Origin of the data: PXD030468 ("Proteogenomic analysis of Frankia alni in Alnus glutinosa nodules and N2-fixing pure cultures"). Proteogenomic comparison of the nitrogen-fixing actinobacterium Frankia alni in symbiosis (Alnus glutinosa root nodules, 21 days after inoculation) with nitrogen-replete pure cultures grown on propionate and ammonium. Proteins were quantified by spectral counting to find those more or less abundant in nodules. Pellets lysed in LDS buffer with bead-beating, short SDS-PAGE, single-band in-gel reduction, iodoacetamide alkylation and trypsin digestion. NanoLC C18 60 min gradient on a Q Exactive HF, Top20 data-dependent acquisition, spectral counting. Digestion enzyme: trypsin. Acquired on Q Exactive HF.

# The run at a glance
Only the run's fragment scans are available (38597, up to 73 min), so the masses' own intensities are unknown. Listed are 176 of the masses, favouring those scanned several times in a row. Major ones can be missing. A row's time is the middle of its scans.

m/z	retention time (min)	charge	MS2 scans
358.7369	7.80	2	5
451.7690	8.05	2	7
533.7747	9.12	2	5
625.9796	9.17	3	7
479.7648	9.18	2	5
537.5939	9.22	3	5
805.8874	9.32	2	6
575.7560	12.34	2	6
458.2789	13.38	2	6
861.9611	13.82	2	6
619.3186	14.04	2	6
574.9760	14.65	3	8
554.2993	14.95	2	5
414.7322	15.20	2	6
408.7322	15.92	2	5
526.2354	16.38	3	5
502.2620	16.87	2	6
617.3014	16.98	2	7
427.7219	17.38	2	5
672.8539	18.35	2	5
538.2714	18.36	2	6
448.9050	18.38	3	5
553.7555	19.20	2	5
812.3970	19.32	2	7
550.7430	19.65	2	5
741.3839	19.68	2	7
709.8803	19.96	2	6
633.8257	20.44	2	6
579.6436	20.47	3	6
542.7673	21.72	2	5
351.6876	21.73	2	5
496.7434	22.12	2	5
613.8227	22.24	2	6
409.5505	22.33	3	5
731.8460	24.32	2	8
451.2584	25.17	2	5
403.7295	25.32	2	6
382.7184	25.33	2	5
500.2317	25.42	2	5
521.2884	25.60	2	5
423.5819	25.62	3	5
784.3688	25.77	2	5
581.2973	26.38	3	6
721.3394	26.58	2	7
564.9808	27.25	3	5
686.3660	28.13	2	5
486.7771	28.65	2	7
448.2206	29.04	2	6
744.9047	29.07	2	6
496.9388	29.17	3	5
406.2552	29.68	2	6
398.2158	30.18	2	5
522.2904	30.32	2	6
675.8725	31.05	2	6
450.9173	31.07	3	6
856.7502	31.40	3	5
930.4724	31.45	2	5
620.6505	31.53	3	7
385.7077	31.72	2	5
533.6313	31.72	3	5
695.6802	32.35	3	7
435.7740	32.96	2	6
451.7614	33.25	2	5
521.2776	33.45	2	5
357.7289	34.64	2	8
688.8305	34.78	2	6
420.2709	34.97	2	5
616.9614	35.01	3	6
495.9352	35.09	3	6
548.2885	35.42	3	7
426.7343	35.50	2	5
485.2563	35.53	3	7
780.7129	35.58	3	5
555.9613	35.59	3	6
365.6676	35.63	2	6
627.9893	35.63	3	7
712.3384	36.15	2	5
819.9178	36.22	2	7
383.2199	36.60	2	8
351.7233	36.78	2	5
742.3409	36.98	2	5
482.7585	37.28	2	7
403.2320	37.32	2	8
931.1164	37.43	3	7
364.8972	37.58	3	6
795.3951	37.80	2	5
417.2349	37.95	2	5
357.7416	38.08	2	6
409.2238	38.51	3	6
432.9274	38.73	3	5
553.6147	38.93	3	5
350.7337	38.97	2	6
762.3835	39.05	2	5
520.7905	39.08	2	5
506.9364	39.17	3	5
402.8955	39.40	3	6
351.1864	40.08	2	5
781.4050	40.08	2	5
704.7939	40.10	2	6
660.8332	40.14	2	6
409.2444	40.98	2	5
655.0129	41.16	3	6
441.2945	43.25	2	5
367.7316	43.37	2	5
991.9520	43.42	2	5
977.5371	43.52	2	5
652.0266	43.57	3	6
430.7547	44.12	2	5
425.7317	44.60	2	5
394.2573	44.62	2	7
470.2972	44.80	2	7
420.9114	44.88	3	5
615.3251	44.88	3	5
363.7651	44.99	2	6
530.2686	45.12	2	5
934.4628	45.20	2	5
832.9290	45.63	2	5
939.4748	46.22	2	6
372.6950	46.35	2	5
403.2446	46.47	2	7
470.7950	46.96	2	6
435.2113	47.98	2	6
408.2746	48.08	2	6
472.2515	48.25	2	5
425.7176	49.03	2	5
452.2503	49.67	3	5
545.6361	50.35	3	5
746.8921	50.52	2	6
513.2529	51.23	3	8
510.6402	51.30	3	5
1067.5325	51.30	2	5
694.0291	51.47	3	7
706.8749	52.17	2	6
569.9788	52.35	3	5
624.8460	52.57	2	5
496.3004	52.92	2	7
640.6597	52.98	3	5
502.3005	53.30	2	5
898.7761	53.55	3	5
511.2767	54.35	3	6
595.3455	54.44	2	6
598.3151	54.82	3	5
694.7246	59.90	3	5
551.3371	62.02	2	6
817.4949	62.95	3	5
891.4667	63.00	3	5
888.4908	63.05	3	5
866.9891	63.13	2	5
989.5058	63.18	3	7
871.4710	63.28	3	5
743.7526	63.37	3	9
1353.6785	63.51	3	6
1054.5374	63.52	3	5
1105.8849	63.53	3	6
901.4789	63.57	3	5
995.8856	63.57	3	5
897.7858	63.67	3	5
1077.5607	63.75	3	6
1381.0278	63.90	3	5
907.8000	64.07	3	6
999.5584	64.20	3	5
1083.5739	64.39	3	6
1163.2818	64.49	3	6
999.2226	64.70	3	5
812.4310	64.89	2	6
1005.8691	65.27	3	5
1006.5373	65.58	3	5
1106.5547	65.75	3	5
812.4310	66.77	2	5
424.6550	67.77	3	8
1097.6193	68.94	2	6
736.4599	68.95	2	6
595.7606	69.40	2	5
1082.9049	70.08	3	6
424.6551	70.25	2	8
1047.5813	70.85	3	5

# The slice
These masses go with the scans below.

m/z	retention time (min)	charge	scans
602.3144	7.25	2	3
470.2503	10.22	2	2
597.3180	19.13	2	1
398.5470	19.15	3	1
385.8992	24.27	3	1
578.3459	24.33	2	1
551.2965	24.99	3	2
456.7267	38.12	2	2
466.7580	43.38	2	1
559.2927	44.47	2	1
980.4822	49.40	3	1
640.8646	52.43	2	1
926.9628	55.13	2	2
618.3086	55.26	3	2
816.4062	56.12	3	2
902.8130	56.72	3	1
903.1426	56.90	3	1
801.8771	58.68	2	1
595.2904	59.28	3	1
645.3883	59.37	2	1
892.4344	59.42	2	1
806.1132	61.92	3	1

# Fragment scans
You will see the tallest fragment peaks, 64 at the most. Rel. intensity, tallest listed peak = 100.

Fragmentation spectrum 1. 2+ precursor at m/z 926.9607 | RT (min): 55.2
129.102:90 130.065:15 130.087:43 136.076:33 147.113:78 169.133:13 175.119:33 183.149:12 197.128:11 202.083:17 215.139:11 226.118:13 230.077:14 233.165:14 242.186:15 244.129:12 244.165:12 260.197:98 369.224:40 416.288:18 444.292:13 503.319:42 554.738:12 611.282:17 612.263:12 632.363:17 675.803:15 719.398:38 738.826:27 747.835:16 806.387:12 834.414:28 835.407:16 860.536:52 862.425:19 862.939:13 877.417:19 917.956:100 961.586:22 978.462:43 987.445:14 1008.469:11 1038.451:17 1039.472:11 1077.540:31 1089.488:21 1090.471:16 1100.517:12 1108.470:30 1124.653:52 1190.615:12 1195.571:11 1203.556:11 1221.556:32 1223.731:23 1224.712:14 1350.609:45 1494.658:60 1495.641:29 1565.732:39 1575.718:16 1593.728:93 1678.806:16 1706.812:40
Assignments: 147.113 -> y1+; 260.197 -> y2+; 416.288 -> y4+; 503.319 -> y5+; 632.363 -> y6+; 719.398 -> y12++; 862.425 -> y15++; 1108.470 -> b9+; 554.738 -> b9++; 1221.556 -> b10+; 611.282 -> b10++; 1350.609 -> b11+; 675.803 -> b11++; 1494.658 -> b13+; 747.835 -> b13++; 1593.728 -> b14+; 1706.812 -> b15+; 129.102 -> y1-H2O+; 130.087 -> y1-NH3+; 242.186 -> y2-H2O+; 1090.471 -> b9-H2O+; 1203.556 -> b10-H2O+; 738.826 -> b13-H2O++; 1575.718 -> b14-H2O+; 1565.732 -> a14+; 1678.806 -> a15+; 917.956 -> precursor-H2O++; 202.083 -> internal ND-CO; 226.118 -> internal SGV-H2O; 230.077 -> internal ND; 244.129 -> internal SGV; 136.076 -> immonium Y
Putative peptide: EGNDLYREMIESGVIK
P(correct): 99%

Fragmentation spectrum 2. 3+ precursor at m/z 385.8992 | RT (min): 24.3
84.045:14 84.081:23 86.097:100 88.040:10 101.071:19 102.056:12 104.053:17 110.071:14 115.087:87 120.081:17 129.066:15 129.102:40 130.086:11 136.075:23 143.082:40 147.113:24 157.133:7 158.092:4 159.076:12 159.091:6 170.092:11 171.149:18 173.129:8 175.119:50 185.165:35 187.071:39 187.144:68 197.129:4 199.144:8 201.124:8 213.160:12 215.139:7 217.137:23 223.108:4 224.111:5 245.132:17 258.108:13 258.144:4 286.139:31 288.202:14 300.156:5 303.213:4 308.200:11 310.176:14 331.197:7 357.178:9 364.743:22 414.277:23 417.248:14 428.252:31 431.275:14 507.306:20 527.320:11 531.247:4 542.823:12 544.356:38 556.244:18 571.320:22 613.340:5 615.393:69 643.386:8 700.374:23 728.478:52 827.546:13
Assignments: 175.119 -> y1+; 303.213 -> y2+; 431.275 -> y3+; 544.356 -> y4+; 615.393 -> y5+; 308.200 -> y5++; 728.478 -> y6+; 364.743 -> y6++; 827.546 -> y7+; 414.277 -> y7++; 507.306 -> y9++; 542.823 -> y10++; 143.082 -> b2+; 158.092 -> y1-NH3+; 115.087 -> a2+; 129.066 -> internal AG; 159.076 -> internal GE-CO; 185.165 -> internal VL-CO; 187.071 -> internal GE; 213.160 -> internal VL; 258.108 -> internal AGE; 286.139 -> internal GEV; 357.178 -> internal AGEV; 84.045 -> immonium E-H2O; 84.081 -> immonium K-NH3; 86.097 -> immonium L/I; 101.071 -> immonium Q; 102.056 -> immonium E
Putative peptide: AAGEVLALQKR
P(correct): 99%

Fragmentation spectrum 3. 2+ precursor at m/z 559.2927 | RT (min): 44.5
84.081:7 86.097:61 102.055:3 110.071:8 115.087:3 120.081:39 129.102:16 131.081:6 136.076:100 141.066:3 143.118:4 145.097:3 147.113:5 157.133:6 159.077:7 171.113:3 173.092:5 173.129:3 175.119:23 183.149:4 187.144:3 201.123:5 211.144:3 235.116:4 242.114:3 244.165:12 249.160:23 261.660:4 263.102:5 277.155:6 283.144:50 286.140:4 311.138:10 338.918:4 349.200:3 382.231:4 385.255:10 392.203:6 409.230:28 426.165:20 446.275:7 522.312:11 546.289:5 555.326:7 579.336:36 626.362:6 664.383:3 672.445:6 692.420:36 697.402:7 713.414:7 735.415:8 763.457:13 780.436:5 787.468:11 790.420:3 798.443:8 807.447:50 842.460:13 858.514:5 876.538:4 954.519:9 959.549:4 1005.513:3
Assignments: 175.119 -> y1+; 409.230 -> y3+; 522.312 -> y4+; 261.660 -> y4++; 579.336 -> y5+; 692.420 -> y6+; 807.447 -> y7+; 954.519 -> y8+; 311.138 -> b2+; 426.165 -> b3+; 392.203 -> y3-NH3+; 790.420 -> y7-NH3+; 283.144 -> a2+; 143.118 -> internal LG-CO; 171.113 -> internal LG; 183.149 -> internal LP-CO; 211.144 -> internal LP; 263.102 -> internal FD; 286.140 -> internal DLG; 86.097 -> immonium L/I; 110.071 -> immonium H; 120.081 -> immonium F; 136.076 -> immonium Y
Putative peptide: YFDLGLPHR
P(correct): 99%

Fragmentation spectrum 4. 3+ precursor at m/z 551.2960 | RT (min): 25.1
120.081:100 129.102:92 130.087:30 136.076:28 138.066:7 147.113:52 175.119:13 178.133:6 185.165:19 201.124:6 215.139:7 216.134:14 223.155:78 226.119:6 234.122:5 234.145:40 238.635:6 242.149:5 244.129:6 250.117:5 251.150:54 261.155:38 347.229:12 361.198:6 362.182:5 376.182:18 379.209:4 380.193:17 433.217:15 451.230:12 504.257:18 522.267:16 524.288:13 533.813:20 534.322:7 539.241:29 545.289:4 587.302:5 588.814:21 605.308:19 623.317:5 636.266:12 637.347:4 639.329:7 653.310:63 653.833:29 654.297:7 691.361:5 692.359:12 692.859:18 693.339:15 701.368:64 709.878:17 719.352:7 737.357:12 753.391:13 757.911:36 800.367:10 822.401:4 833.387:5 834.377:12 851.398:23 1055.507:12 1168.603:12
Assignments: 147.113 -> y1+; 234.145 -> y2+; 347.229 -> y3+; 238.635 -> y4++; 605.308 -> y5+; 834.377 -> y7+; 545.289 -> y9++; 637.347 -> y11++; 701.368 -> y12++; 757.911 -> y13++; 251.150 -> b2+; 379.209 -> b3+; 524.288 -> b9++; 588.814 -> b10++; 709.878 -> b12++; 753.391 -> b13++; 129.102 -> y1-H2O+; 130.087 -> y1-NH3+; 216.134 -> y2-H2O+; 587.302 -> y5-H2O+; 692.359 -> y12-H2O++; 692.859 -> y12-NH3++; 361.198 -> b3-H2O+; 362.182 -> b3-NH3+; 223.155 -> a2+; 201.124 -> internal LS; 242.149 -> internal IQ
Putative peptide: HIQLAVRNDEELSK
P(correct): 99%

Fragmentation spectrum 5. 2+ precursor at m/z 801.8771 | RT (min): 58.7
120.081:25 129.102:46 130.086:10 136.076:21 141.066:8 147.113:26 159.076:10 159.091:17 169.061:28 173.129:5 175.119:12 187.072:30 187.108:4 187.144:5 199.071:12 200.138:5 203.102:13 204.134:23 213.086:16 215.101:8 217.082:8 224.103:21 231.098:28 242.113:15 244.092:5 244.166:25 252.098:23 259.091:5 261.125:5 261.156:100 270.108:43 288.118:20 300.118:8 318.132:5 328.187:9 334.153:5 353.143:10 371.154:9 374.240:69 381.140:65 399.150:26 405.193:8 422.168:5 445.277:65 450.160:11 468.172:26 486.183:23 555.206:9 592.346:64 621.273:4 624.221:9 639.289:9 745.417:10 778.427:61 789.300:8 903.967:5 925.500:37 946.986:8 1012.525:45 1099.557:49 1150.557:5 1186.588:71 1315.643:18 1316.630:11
Assignments: 147.113 -> y1+; 204.134 -> y2+; 261.156 -> y3+; 374.240 -> y4+; 445.277 -> y5+; 592.346 -> y6+; 778.427 -> y7+; 925.500 -> y8+; 1012.525 -> y9+; 1099.557 -> y10+; 1186.588 -> y11+; 1315.643 -> y12+; 187.072 -> b2+; 288.118 -> b3+; 129.102 -> y1-H2O+; 130.086 -> y1-NH3+; 187.108 -> y2-NH3+; 169.061 -> b2-H2O+; 270.108 -> b3-H2O+; 399.150 -> b4-H2O+; 486.183 -> b5-H2O+; 159.076 -> a2+; 199.071 -> internal ES-H2O; 203.102 -> internal TE-CO; 213.086 -> internal TE-H2O; 217.082 -> internal ES; 231.098 -> internal TE; 300.118 -> internal TES-H2O; 318.132 -> internal TES; 334.153 -> internal FW; 405.193 -> internal WFA; 120.081 -> immonium F; 159.091 -> immonium W
Putative peptide: EGTESSSFWFALGGK
P(correct): 99%

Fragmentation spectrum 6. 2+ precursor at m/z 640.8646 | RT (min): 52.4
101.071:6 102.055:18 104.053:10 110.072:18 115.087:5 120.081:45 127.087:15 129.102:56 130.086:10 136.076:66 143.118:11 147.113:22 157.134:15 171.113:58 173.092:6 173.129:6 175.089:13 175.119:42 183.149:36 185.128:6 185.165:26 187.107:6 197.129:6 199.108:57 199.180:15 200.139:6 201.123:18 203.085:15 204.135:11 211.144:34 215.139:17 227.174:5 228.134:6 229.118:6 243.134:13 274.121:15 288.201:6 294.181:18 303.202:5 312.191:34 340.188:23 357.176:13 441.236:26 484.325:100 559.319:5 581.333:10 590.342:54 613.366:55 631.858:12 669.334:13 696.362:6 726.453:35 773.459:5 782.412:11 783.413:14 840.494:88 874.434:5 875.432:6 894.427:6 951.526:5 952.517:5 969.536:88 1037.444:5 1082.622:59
Assignments: 175.119 -> y1+; 288.201 -> y2+; 484.325 -> y4+; 613.366 -> y5+; 726.453 -> y6+; 840.494 -> y7+; 969.536 -> y8+; 1082.622 -> y9+; 590.342 -> y10++; 199.108 -> b2+; 312.191 -> b3+; 441.236 -> b4+; 951.526 -> y8-H2O+; 952.517 -> y8-NH3+; 581.333 -> y10-H2O++; 294.181 -> b3-H2O+; 171.113 -> a2+; 631.858 -> precursor-H2O++; 183.149 -> internal PL-CO; 197.129 -> internal PV; 200.139 -> internal NL-CO; 211.144 -> internal PL; 215.139 -> internal LE-CO; 228.134 -> internal NL; 243.134 -> internal LE; 340.188 -> internal PLE; 357.176 -> internal LEN; 102.055 -> immonium E
Putative peptide: TPLENLEPVLR
P(correct): 99%

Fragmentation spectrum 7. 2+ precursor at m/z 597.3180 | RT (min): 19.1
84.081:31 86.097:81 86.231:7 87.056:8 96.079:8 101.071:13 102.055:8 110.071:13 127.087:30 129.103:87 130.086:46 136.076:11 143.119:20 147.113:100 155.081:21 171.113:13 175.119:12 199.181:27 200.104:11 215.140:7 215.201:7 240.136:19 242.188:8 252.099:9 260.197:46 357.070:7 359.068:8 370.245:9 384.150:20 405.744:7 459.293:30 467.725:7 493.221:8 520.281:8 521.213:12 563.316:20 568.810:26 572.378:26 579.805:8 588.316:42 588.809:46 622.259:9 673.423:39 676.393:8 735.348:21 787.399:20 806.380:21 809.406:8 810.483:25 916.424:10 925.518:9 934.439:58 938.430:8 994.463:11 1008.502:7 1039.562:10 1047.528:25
Assignments: 147.113 -> y1+; 260.197 -> y2+; 459.293 -> y4+; 572.378 -> y5+; 673.423 -> y6+; 810.483 -> y7+; 405.744 -> y7++; 925.518 -> y8+; 1039.562 -> y9+; 520.281 -> y9++; 568.810 -> y10++; 155.081 -> b2+; 384.150 -> b4+; 521.213 -> b5+; 622.259 -> b6+; 735.348 -> b7+; 806.380 -> b8+; 934.439 -> b9+; 467.725 -> b9++; 1047.528 -> b10+; 129.103 -> y1-H2O+; 130.086 -> y1-NH3+; 242.188 -> y2-H2O+; 370.245 -> y3-H2O+; 252.099 -> b3-NH3+; 916.424 -> b9-H2O+; 127.087 -> a2+; 588.316 -> precursor-H2O++; 588.809 -> precursor-NH3++; 200.104 -> internal AQ; 215.140 -> internal TI; 84.081 -> immonium K-NH3; 86.097 -> immonium L/I; 87.056 -> immonium N; 101.071 -> immonium Q; 110.071 -> immonium H
Putative peptide: GPNDHTIAQIK
P(correct): 99%

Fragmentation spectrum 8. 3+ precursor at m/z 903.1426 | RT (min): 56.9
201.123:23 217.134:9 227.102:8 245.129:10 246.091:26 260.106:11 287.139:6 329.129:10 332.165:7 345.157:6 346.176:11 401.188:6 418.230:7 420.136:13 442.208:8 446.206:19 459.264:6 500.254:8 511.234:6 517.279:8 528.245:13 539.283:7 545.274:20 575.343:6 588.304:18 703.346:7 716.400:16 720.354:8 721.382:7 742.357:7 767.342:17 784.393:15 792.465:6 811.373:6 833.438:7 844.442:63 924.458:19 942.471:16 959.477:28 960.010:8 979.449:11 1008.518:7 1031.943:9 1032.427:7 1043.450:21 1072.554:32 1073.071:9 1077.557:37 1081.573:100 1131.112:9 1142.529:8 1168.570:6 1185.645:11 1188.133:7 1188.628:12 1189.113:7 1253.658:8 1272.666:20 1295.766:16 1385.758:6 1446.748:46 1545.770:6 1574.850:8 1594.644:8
Assignments: 720.354 -> y8+; 833.438 -> y9+; 1077.557 -> y11+; 539.283 -> y11++; 201.123 -> y2-NH3+; 1189.113 -> y23-H2O++
Putative peptide: AKIELSSTTQTEIN[+0.9840]LPFITADASGAK
P(correct): 25%
Close rivals: AKIELSSTTQTEINLPFITADASGAK as its M+1 isotope, 25%; AKIELSSTTQ[+0.9840]TEINLPFITADASGAK, 5%; other, 45%
The extra dalton could be deamidation or an isotope peak.

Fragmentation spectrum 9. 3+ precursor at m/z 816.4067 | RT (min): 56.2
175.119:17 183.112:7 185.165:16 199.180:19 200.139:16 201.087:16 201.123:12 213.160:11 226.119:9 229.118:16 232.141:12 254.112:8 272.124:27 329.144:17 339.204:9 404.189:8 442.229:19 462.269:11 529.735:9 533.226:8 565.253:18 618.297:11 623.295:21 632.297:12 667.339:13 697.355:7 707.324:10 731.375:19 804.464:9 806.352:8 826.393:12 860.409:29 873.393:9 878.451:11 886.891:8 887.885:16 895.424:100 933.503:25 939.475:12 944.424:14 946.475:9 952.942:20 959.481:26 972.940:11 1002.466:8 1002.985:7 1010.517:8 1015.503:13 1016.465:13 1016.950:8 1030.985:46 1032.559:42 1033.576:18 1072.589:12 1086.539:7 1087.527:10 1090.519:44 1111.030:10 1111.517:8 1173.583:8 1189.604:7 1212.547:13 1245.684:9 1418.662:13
Assignments: -
Putative peptide: no confident match

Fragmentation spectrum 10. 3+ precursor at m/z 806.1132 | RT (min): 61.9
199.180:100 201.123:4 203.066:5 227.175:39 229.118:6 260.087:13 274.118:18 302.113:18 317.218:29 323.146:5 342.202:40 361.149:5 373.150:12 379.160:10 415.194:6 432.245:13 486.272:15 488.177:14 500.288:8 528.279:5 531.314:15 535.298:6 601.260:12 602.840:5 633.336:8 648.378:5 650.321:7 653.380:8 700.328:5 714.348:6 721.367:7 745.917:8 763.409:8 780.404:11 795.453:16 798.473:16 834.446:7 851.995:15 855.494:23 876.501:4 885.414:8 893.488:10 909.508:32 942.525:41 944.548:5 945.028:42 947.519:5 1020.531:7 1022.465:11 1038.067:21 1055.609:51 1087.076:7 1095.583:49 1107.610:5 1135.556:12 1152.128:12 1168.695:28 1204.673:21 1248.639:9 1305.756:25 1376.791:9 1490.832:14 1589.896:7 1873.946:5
Assignments: 317.218 -> y3+; 1055.609 -> y11+; 1168.695 -> y12+; 1305.756 -> y13+; 653.380 -> y13++; 1376.791 -> y14+; 1490.832 -> y15+; 745.917 -> y15++; 1589.896 -> y16+; 795.453 -> y16++; 851.995 -> y17++; 909.508 -> y18++; 945.028 -> y19++; 1038.067 -> y20++; 1095.583 -> y21++; 1152.128 -> y22++; 227.175 -> b2+; 342.202 -> b3+; 528.279 -> b4+; 714.348 -> b6+; 1248.639 -> b11+; 1087.076 -> y21-NH3++; 199.180 -> a2+; 500.288 -> a4+; 201.123 -> internal LD-CO; 229.118 -> internal LD; 274.118 -> internal DW-CO; 302.113 -> internal DW; 323.146 -> internal NAH; 373.150 -> internal DWA; 415.194 -> internal LDW; 488.177 -> internal DWAD
Putative peptide: ILDWADIVNAHIVSGPGIVEGLK
P(correct): 99%
Likely co-fragmented peptide: SDGFPTLLFFPAGNK/2 at m/z 805.92, with 203.066 -> b2+; 260.087 -> b3+; 633.336 -> y6+; 780.404 -> y7+; 893.488 -> y8+; 1204.673 -> y11+

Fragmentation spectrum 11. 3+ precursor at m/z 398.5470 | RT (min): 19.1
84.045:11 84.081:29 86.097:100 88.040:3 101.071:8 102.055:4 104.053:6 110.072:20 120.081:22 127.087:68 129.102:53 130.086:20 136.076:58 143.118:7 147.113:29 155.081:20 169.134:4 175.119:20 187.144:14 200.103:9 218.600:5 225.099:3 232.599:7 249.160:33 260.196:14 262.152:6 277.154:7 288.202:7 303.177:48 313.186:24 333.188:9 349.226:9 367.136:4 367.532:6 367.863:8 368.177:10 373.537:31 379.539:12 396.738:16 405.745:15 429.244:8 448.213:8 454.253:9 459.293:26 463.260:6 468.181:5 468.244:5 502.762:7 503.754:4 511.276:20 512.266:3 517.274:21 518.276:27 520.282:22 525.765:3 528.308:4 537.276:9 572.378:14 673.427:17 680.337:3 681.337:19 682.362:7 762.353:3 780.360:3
Same neutral mass as scan 7, at another charge and at about the same time. Recurring here: that scan's b2+, y1+, y2+, y4+, y5+, y6+, y7++ and y9++.
Assignments: 147.113 -> y1+; 260.196 -> y2+; 459.293 -> y4+; 572.378 -> y5+; 673.427 -> y6+; 405.745 -> y7++; 463.260 -> y8++; 520.282 -> y9++; 379.539 -> y10+++; 155.081 -> b2+; 368.177 -> b7++; 129.102 -> y1-H2O+; 130.086 -> y1-NH3+; 396.738 -> y7-H2O++; 454.253 -> y8-H2O++; 511.276 -> y9-H2O++; 127.087 -> a2+; 200.103 -> internal AQ; 313.186 -> internal IAQ; 367.136 -> internal NDH; 468.181 -> internal NDHT; 84.045 -> immonium Q-NH3; 84.081 -> immonium K-NH3; 86.097 -> immonium L/I; 88.040 -> immonium D; 101.071 -> immonium Q; 110.072 -> immonium H
Putative peptide: GPNDHTIAQIK
P(correct): 99%

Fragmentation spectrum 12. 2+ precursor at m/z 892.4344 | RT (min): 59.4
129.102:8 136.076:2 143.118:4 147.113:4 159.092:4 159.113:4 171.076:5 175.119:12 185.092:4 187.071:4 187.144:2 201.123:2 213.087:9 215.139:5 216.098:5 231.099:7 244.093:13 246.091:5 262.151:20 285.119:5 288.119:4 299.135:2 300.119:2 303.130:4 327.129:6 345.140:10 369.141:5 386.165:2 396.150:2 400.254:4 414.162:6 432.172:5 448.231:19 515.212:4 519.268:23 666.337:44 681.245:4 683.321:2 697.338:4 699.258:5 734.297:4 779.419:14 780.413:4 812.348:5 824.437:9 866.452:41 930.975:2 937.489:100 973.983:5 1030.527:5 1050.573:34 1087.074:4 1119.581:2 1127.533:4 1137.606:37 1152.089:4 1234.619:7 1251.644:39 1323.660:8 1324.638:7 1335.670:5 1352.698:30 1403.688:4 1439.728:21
Assignments: 175.119 -> y1+; 262.151 -> y2+; 448.231 -> y3+; 519.268 -> y4+; 666.337 -> y5+; 779.419 -> y6+; 866.452 -> y7+; 937.489 -> y8+; 1050.573 -> y9+; 1137.606 -> y10+; 1251.644 -> y11+; 1352.698 -> y12+; 1439.728 -> y13+; 244.093 -> b3+; 345.140 -> b4+; 432.172 -> b5+; 734.297 -> b8+; 1234.619 -> y11-NH3+; 1335.670 -> y12-NH3+; 327.129 -> b4-H2O+; 414.162 -> b5-H2O+; 515.212 -> b6-H2O+; 216.098 -> a3+; 187.071 -> internal GE; 201.123 -> internal SI; 213.087 -> internal ET-H2O; 231.099 -> internal ET; 285.119 -> internal STN-H2O; 288.119 -> internal GET; 303.130 -> internal STN; 159.092 -> immonium W
Putative peptide: GGETSTNSIASIFAWSR
P(correct): 99%

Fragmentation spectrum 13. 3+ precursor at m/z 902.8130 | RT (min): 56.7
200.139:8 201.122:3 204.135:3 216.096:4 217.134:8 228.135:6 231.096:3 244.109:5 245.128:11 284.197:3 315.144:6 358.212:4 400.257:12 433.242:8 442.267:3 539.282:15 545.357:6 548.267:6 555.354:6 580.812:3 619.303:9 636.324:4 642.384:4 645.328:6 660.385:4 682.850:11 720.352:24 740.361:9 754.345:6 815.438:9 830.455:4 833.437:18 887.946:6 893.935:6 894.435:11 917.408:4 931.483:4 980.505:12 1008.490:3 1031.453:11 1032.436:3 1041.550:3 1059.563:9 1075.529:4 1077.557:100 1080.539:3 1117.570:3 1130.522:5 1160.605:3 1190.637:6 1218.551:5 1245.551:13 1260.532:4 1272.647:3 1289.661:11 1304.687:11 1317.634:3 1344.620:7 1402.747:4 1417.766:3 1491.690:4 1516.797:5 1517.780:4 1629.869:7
Assignments: 433.242 -> y5+; 548.267 -> y6+; 619.303 -> y7+; 720.352 -> y8+; 833.437 -> y9+; 980.505 -> y10+; 1077.557 -> y11+; 539.282 -> y11++; 1190.637 -> y12+; 1304.687 -> y13+; 1417.766 -> y14+; 200.139 -> b2+; 442.267 -> b4+; 555.354 -> b5+; 642.384 -> b6+; 830.455 -> b8+; 1059.563 -> b10+; 1160.605 -> b11+; 580.812 -> b11++; 1289.661 -> b12+; 645.328 -> b12++; 1402.747 -> b13+; 1516.797 -> b14+; 1629.869 -> b15+; 815.438 -> b15++; 201.122 -> y2-NH3+; 1041.550 -> b10-H2O+; 1272.647 -> b12-NH3+; 636.324 -> b12-H2O++; 216.096 -> internal ASG; 217.134 -> internal PF-CO; 228.135 -> internal IN; 231.096 -> internal TE; 245.128 -> internal PF; 358.212 -> internal LPF
Putative peptide: AKIELSSTTQTEINLPFITADASGAK
P(correct): 99%

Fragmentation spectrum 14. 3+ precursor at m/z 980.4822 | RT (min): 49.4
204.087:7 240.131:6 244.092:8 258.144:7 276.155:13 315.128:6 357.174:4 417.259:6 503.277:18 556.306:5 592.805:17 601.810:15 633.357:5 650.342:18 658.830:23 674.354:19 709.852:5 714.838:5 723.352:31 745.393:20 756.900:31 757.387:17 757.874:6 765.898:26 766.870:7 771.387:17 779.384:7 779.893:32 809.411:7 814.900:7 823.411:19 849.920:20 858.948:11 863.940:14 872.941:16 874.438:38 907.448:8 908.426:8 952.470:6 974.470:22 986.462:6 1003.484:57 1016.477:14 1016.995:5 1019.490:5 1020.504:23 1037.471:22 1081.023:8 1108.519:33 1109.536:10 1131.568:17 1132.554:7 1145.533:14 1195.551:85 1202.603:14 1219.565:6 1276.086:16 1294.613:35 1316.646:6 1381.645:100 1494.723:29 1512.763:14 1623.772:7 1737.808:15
Assignments: 276.155 -> y2+; 503.277 -> y4+; 650.342 -> y5+; 779.384 -> y6+; 908.426 -> y7+; 1037.471 -> y8+; 1108.519 -> y9+; 1195.551 -> y10+; 1294.613 -> y11+; 1381.645 -> y12+; 1494.723 -> y13+; 1623.772 -> y14+; 1737.808 -> y15+; 417.259 -> b3+; 674.354 -> b5+; 745.393 -> b6+; 874.438 -> b7+; 1003.484 -> b8+; 1131.568 -> b9+; 1202.603 -> b10+; 601.810 -> b10++; 1316.646 -> b11+; 658.830 -> b11++; 723.352 -> b12++; 779.893 -> b13++; 823.411 -> b14++; 872.941 -> b15++; 1081.023 -> b19++; 1145.533 -> b20++; 1276.086 -> b22++; 258.144 -> y2-H2O+; 986.462 -> b8-NH3+; 592.805 -> b10-H2O++; 714.838 -> b12-NH3++; 771.387 -> b13-NH3++; 814.900 -> b14-NH3++; 863.940 -> b15-H2O++; 907.448 -> b16-H2O++; 974.470 -> precursor-H2O+++; 244.092 -> internal NE; 315.128 -> internal ANE; 357.174 -> internal NEI
Putative peptide: FIRQEAEEKANEISVSAEEEFNIEK
P(correct): 99%

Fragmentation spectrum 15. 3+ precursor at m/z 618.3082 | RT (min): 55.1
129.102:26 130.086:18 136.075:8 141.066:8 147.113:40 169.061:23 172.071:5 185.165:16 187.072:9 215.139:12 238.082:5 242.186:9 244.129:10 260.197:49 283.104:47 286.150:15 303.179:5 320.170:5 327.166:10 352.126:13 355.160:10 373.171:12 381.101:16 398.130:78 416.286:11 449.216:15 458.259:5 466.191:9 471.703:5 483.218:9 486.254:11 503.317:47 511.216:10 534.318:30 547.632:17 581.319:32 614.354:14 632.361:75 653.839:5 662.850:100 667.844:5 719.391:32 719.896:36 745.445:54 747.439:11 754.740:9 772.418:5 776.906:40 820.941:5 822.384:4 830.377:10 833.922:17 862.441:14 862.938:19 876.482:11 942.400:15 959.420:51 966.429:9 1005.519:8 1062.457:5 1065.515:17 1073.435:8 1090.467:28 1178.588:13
Same neutral mass as scan 1, at another charge and at about the same time. Recurring here: scan 1's y1+, y2+, y4+, y5+, y6+, y12++ and y15++.
Assignments: 147.113 -> y1+; 260.197 -> y2+; 416.286 -> y4+; 503.317 -> y5+; 632.361 -> y6+; 745.445 -> y7+; 876.482 -> y8+; 1005.519 -> y9+; 581.319 -> y10++; 662.850 -> y11++; 719.391 -> y12++; 776.906 -> y13++; 833.922 -> y14++; 862.441 -> y15++; 187.072 -> b2+; 129.102 -> y1-H2O+; 130.086 -> y1-NH3+; 242.186 -> y2-H2O+; 614.354 -> y6-H2O+; 653.839 -> y11-H2O++; 169.061 -> b2-H2O+; 283.104 -> b3-H2O+; 398.130 -> b4-H2O+; 511.216 -> b5-H2O+; 830.377 -> b7-H2O+; 959.420 -> b8-H2O+; 1090.467 -> b9-H2O+; 172.071 -> internal GN; 244.129 -> internal SGV; 286.150 -> internal RE; 320.170 -> internal YR; 373.171 -> internal ESGV; 449.216 -> internal YRE; 136.075 -> immonium Y; 719.896 -> y12++ isotope; 862.938 -> y15++ isotope
Putative peptide: EGNDLYREMIESGVIK
P(correct): 99%

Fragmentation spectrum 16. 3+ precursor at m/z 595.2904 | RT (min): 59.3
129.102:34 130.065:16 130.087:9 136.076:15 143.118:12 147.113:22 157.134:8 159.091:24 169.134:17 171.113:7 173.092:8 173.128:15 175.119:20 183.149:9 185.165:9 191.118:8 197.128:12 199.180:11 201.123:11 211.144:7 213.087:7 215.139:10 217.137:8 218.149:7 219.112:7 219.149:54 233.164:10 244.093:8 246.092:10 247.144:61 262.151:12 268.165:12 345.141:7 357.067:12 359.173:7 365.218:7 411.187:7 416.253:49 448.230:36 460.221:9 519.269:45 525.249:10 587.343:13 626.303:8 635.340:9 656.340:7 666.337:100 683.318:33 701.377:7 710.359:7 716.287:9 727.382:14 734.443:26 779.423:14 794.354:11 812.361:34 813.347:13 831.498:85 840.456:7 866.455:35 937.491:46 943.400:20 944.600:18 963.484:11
Same neutral mass as scan 12, at another charge and at about the same time. Shared peaks include scan 12's y1+, y2+, y3+, y4+, y5+, y6+, y7+ and y8+.
Assignments: 175.119 -> y1+; 262.151 -> y2+; 448.230 -> y3+; 519.269 -> y4+; 666.337 -> y5+; 779.423 -> y6+; 866.455 -> y7+; 937.491 -> y8+; 244.093 -> b3+; 345.141 -> b4+; 716.287 -> b8-H2O+; 159.091 -> immonium W
Putative peptide: GGETSTNSIASIFAWSR
P(correct): 99%

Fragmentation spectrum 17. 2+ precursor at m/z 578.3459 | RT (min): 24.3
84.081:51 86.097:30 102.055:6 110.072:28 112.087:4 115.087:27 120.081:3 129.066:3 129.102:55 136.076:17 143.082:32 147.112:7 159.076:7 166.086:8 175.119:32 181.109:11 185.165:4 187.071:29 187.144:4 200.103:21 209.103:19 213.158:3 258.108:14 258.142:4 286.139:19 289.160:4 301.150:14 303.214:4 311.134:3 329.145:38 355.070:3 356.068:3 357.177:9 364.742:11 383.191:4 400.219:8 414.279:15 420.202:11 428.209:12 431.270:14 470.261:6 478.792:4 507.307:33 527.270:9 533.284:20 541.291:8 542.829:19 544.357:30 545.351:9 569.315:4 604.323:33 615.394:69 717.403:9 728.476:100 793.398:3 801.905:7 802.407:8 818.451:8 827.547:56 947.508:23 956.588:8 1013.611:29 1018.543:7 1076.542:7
Same neutral mass as scan 2, at another charge and at about the same time. Recurring here: that scan's y4+, y5+, y6+, y6++, y7+, y7++, y9++ and y10++.
Assignments: 175.119 -> y1+; 303.214 -> y2+; 431.270 -> y3+; 544.357 -> y4+; 615.394 -> y5+; 728.476 -> y6+; 364.742 -> y6++; 827.547 -> y7+; 414.279 -> y7++; 956.588 -> y8+; 478.792 -> y8++; 1013.611 -> y9+; 507.307 -> y9++; 542.829 -> y10++; 143.082 -> b2+; 200.103 -> b3+; 329.145 -> b4+; 428.209 -> b5+; 541.291 -> b6+; 311.134 -> b4-H2O+; 115.087 -> a2+; 301.150 -> a4+; 400.219 -> a5+; 129.066 -> internal AG; 159.076 -> internal GE-CO; 185.165 -> internal VL-CO; 187.071 -> internal GE; 213.158 -> internal VL; 258.108 -> internal AGE; 286.139 -> internal GEV; 357.177 -> internal AGEV; 84.081 -> immonium K-NH3; 86.097 -> immonium L/I; 102.055 -> immonium E; 112.087 -> immonium R-NH3
Putative peptide: AAGEVLALQKR
P(correct): 99%

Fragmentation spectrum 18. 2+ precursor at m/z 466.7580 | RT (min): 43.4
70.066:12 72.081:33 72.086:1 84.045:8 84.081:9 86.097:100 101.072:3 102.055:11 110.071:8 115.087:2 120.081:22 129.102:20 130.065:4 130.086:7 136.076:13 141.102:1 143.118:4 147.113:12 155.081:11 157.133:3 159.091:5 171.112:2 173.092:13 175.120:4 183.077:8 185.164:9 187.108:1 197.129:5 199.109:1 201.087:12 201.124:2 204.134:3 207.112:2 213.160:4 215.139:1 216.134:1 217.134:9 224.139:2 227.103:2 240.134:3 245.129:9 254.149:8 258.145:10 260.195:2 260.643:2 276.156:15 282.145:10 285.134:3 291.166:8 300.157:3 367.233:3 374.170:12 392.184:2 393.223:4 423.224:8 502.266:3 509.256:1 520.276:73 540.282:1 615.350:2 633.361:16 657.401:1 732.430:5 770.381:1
Assignments: 147.113 -> y1+; 276.156 -> y2+; 423.224 -> y3+; 520.276 -> y4+; 260.643 -> y4++; 633.361 -> y5+; 732.430 -> y6+; 201.087 -> b2+; 300.157 -> b3+; 129.102 -> y1-H2O+; 130.086 -> y1-NH3+; 258.145 -> y2-H2O+; 502.266 -> y4-H2O+; 615.350 -> y5-H2O+; 183.077 -> b2-H2O+; 282.145 -> b3-H2O+; 102.055 -> a1+; 173.092 -> a2+; 143.118 -> internal AV-CO; 171.112 -> internal AV; 185.164 -> internal VL-CO; 213.160 -> internal VL; 217.134 -> internal PF-CO; 245.129 -> internal PF; 374.170 -> internal PFE; 70.066 -> immonium P; 72.081 -> immonium V; 84.045 -> immonium E-H2O; 84.081 -> immonium K-NH3; 86.097 -> immonium L/I; 120.081 -> immonium F
Putative peptide: EAVLPFEK
P(correct): 99%

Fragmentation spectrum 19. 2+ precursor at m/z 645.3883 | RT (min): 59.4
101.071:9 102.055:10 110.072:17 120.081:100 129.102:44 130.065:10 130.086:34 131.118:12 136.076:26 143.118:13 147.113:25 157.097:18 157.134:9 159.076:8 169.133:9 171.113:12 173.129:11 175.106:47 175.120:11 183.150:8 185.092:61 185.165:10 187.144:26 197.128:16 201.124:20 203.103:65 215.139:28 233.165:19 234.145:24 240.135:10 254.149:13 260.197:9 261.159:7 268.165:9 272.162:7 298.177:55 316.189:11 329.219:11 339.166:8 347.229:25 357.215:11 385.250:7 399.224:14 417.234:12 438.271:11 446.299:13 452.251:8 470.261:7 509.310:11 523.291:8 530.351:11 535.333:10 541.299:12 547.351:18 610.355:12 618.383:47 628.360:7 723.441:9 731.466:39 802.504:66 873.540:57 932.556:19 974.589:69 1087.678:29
Assignments: -
Putative peptide: not identified

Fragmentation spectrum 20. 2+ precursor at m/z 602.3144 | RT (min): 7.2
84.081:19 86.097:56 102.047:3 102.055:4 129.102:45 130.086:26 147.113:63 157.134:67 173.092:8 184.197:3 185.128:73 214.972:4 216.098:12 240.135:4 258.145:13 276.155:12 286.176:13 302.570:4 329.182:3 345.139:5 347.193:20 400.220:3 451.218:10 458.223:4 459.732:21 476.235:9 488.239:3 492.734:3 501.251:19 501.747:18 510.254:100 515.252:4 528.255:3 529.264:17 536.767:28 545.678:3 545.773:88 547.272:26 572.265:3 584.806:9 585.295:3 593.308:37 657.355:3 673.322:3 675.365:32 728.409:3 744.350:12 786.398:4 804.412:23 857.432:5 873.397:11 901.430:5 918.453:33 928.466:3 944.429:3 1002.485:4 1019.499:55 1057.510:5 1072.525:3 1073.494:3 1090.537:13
Assignments: 147.113 -> y1+; 276.155 -> y2+; 347.193 -> y3+; 476.235 -> y4+; 547.272 -> y5+; 675.365 -> y6+; 804.412 -> y7+; 918.453 -> y8+; 459.732 -> y8++; 1019.499 -> y9+; 510.254 -> y9++; 1090.537 -> y10+; 545.773 -> y10++; 185.128 -> b2+; 286.176 -> b3+; 400.220 -> b4+; 529.264 -> b5+; 657.355 -> b6+; 329.182 -> b6++; 857.432 -> b8+; 928.466 -> b9+; 1057.510 -> b10+; 129.102 -> y1-H2O+; 130.086 -> y1-NH3+; 258.145 -> y2-H2O+; 458.223 -> y4-H2O+; 786.398 -> y7-H2O+; 901.430 -> y8-NH3+; 451.218 -> y8-NH3++; 501.251 -> y9-H2O++; 1072.525 -> y10-H2O+; 536.767 -> y10-H2O++; 157.134 -> a2+; 593.308 -> precursor-H2O++; 173.092 -> internal AT; 216.098 -> internal TN; 345.139 -> internal TNE; 84.081 -> immonium K-NH3; 86.097 -> immonium L/I; 102.055 -> immonium E
Putative peptide: LATNEKAEAEK
P(correct): 75%
Close rivals: other, 25%

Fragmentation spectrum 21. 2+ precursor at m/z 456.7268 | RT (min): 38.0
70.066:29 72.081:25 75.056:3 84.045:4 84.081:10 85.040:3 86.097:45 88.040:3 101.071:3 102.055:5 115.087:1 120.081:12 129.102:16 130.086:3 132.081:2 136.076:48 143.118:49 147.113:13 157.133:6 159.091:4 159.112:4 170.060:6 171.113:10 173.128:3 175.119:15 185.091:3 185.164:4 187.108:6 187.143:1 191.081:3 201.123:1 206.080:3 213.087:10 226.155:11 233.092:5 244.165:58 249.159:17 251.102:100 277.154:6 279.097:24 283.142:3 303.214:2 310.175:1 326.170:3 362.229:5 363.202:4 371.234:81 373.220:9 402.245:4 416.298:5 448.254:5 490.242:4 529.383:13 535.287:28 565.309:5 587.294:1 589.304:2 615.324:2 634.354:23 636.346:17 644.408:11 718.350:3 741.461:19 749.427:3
Assignments: 147.113 -> y1+; 244.165 -> y2+; 448.254 -> y4+; 535.287 -> y5+; 634.354 -> y6+; 279.097 -> b2+; 129.102 -> y1-H2O+; 130.086 -> y1-NH3+; 226.155 -> y2-H2O+; 373.220 -> y3-H2O+; 88.040 -> a1+; 251.102 -> a2+; 159.112 -> internal VS-CO; 187.108 -> internal VS; 70.066 -> immonium P; 72.081 -> immonium V; 84.081 -> immonium K-NH3; 120.081 -> immonium F; 136.076 -> immonium Y
Putative peptide: DYVSGFPK
P(correct): 98%

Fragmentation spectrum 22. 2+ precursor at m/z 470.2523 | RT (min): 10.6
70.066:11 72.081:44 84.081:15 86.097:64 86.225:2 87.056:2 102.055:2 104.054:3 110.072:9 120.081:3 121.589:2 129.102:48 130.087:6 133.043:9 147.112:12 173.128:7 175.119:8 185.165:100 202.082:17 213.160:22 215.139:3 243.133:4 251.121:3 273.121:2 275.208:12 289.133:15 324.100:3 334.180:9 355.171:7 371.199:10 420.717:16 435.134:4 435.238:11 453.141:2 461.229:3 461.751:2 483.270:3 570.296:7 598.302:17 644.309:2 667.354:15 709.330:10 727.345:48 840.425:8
Assignments: 147.112 -> y1+; 275.208 -> y2+; 435.238 -> y3+; 598.302 -> y4+; 727.345 -> y5+; 840.425 -> y6+; 420.717 -> y6++; 213.160 -> b2+; 129.102 -> y1-H2O+; 130.087 -> y1-NH3+; 709.330 -> y5-H2O+; 355.171 -> y5-H2O++; 185.165 -> a2+; 215.139 -> internal IE-CO; 243.133 -> internal IE; 289.133 -> internal C[+57.0215]K; 324.100 -> internal YC[+57.0215]; 435.134 -> internal EYC[+57.0215]-H2O; 453.141 -> internal EYC[+57.0215]; 72.081 -> immonium V; 84.081 -> immonium K-NH3; 86.097 -> immonium L/I; 102.055 -> immonium E; 133.043 -> immonium C(cam)
Putative peptide: VIEYC[+57.0215]KK
P(correct): 95%

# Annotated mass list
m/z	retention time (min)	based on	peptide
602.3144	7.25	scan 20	LATNEKAEAEK (uncertain)
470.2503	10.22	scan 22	VIEYC[+57.0215]KK
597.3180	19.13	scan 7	GPNDHTIAQIK
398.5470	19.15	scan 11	GPNDHTIAQIK
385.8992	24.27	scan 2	AAGEVLALQKR
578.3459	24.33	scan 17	AAGEVLALQKR
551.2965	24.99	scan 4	HIQLAVRNDEELSK
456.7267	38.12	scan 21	DYVSGFPK
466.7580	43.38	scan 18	EAVLPFEK
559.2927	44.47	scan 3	YFDLGLPHR
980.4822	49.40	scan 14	FIRQEAEEKANEISVSAEEEFNIEK
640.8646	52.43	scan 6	TPLENLEPVLR
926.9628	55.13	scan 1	EGNDLYREMIESGVIK
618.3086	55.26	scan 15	EGNDLYREMIESGVIK
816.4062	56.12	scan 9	unknown
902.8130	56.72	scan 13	AKIELSSTTQTEINLPFITADASGAK
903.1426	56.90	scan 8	AKIELSSTTQTEIN[+0.9840]LPFITADASGAK (only a guess)
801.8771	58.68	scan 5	EGTESSSFWFALGGK
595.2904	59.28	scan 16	GGETSTNSIASIFAWSR
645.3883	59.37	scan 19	unknown
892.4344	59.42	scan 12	GGETSTNSIASIFAWSR
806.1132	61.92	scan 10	ILDWADIVNAHIVSGPGIVEGLK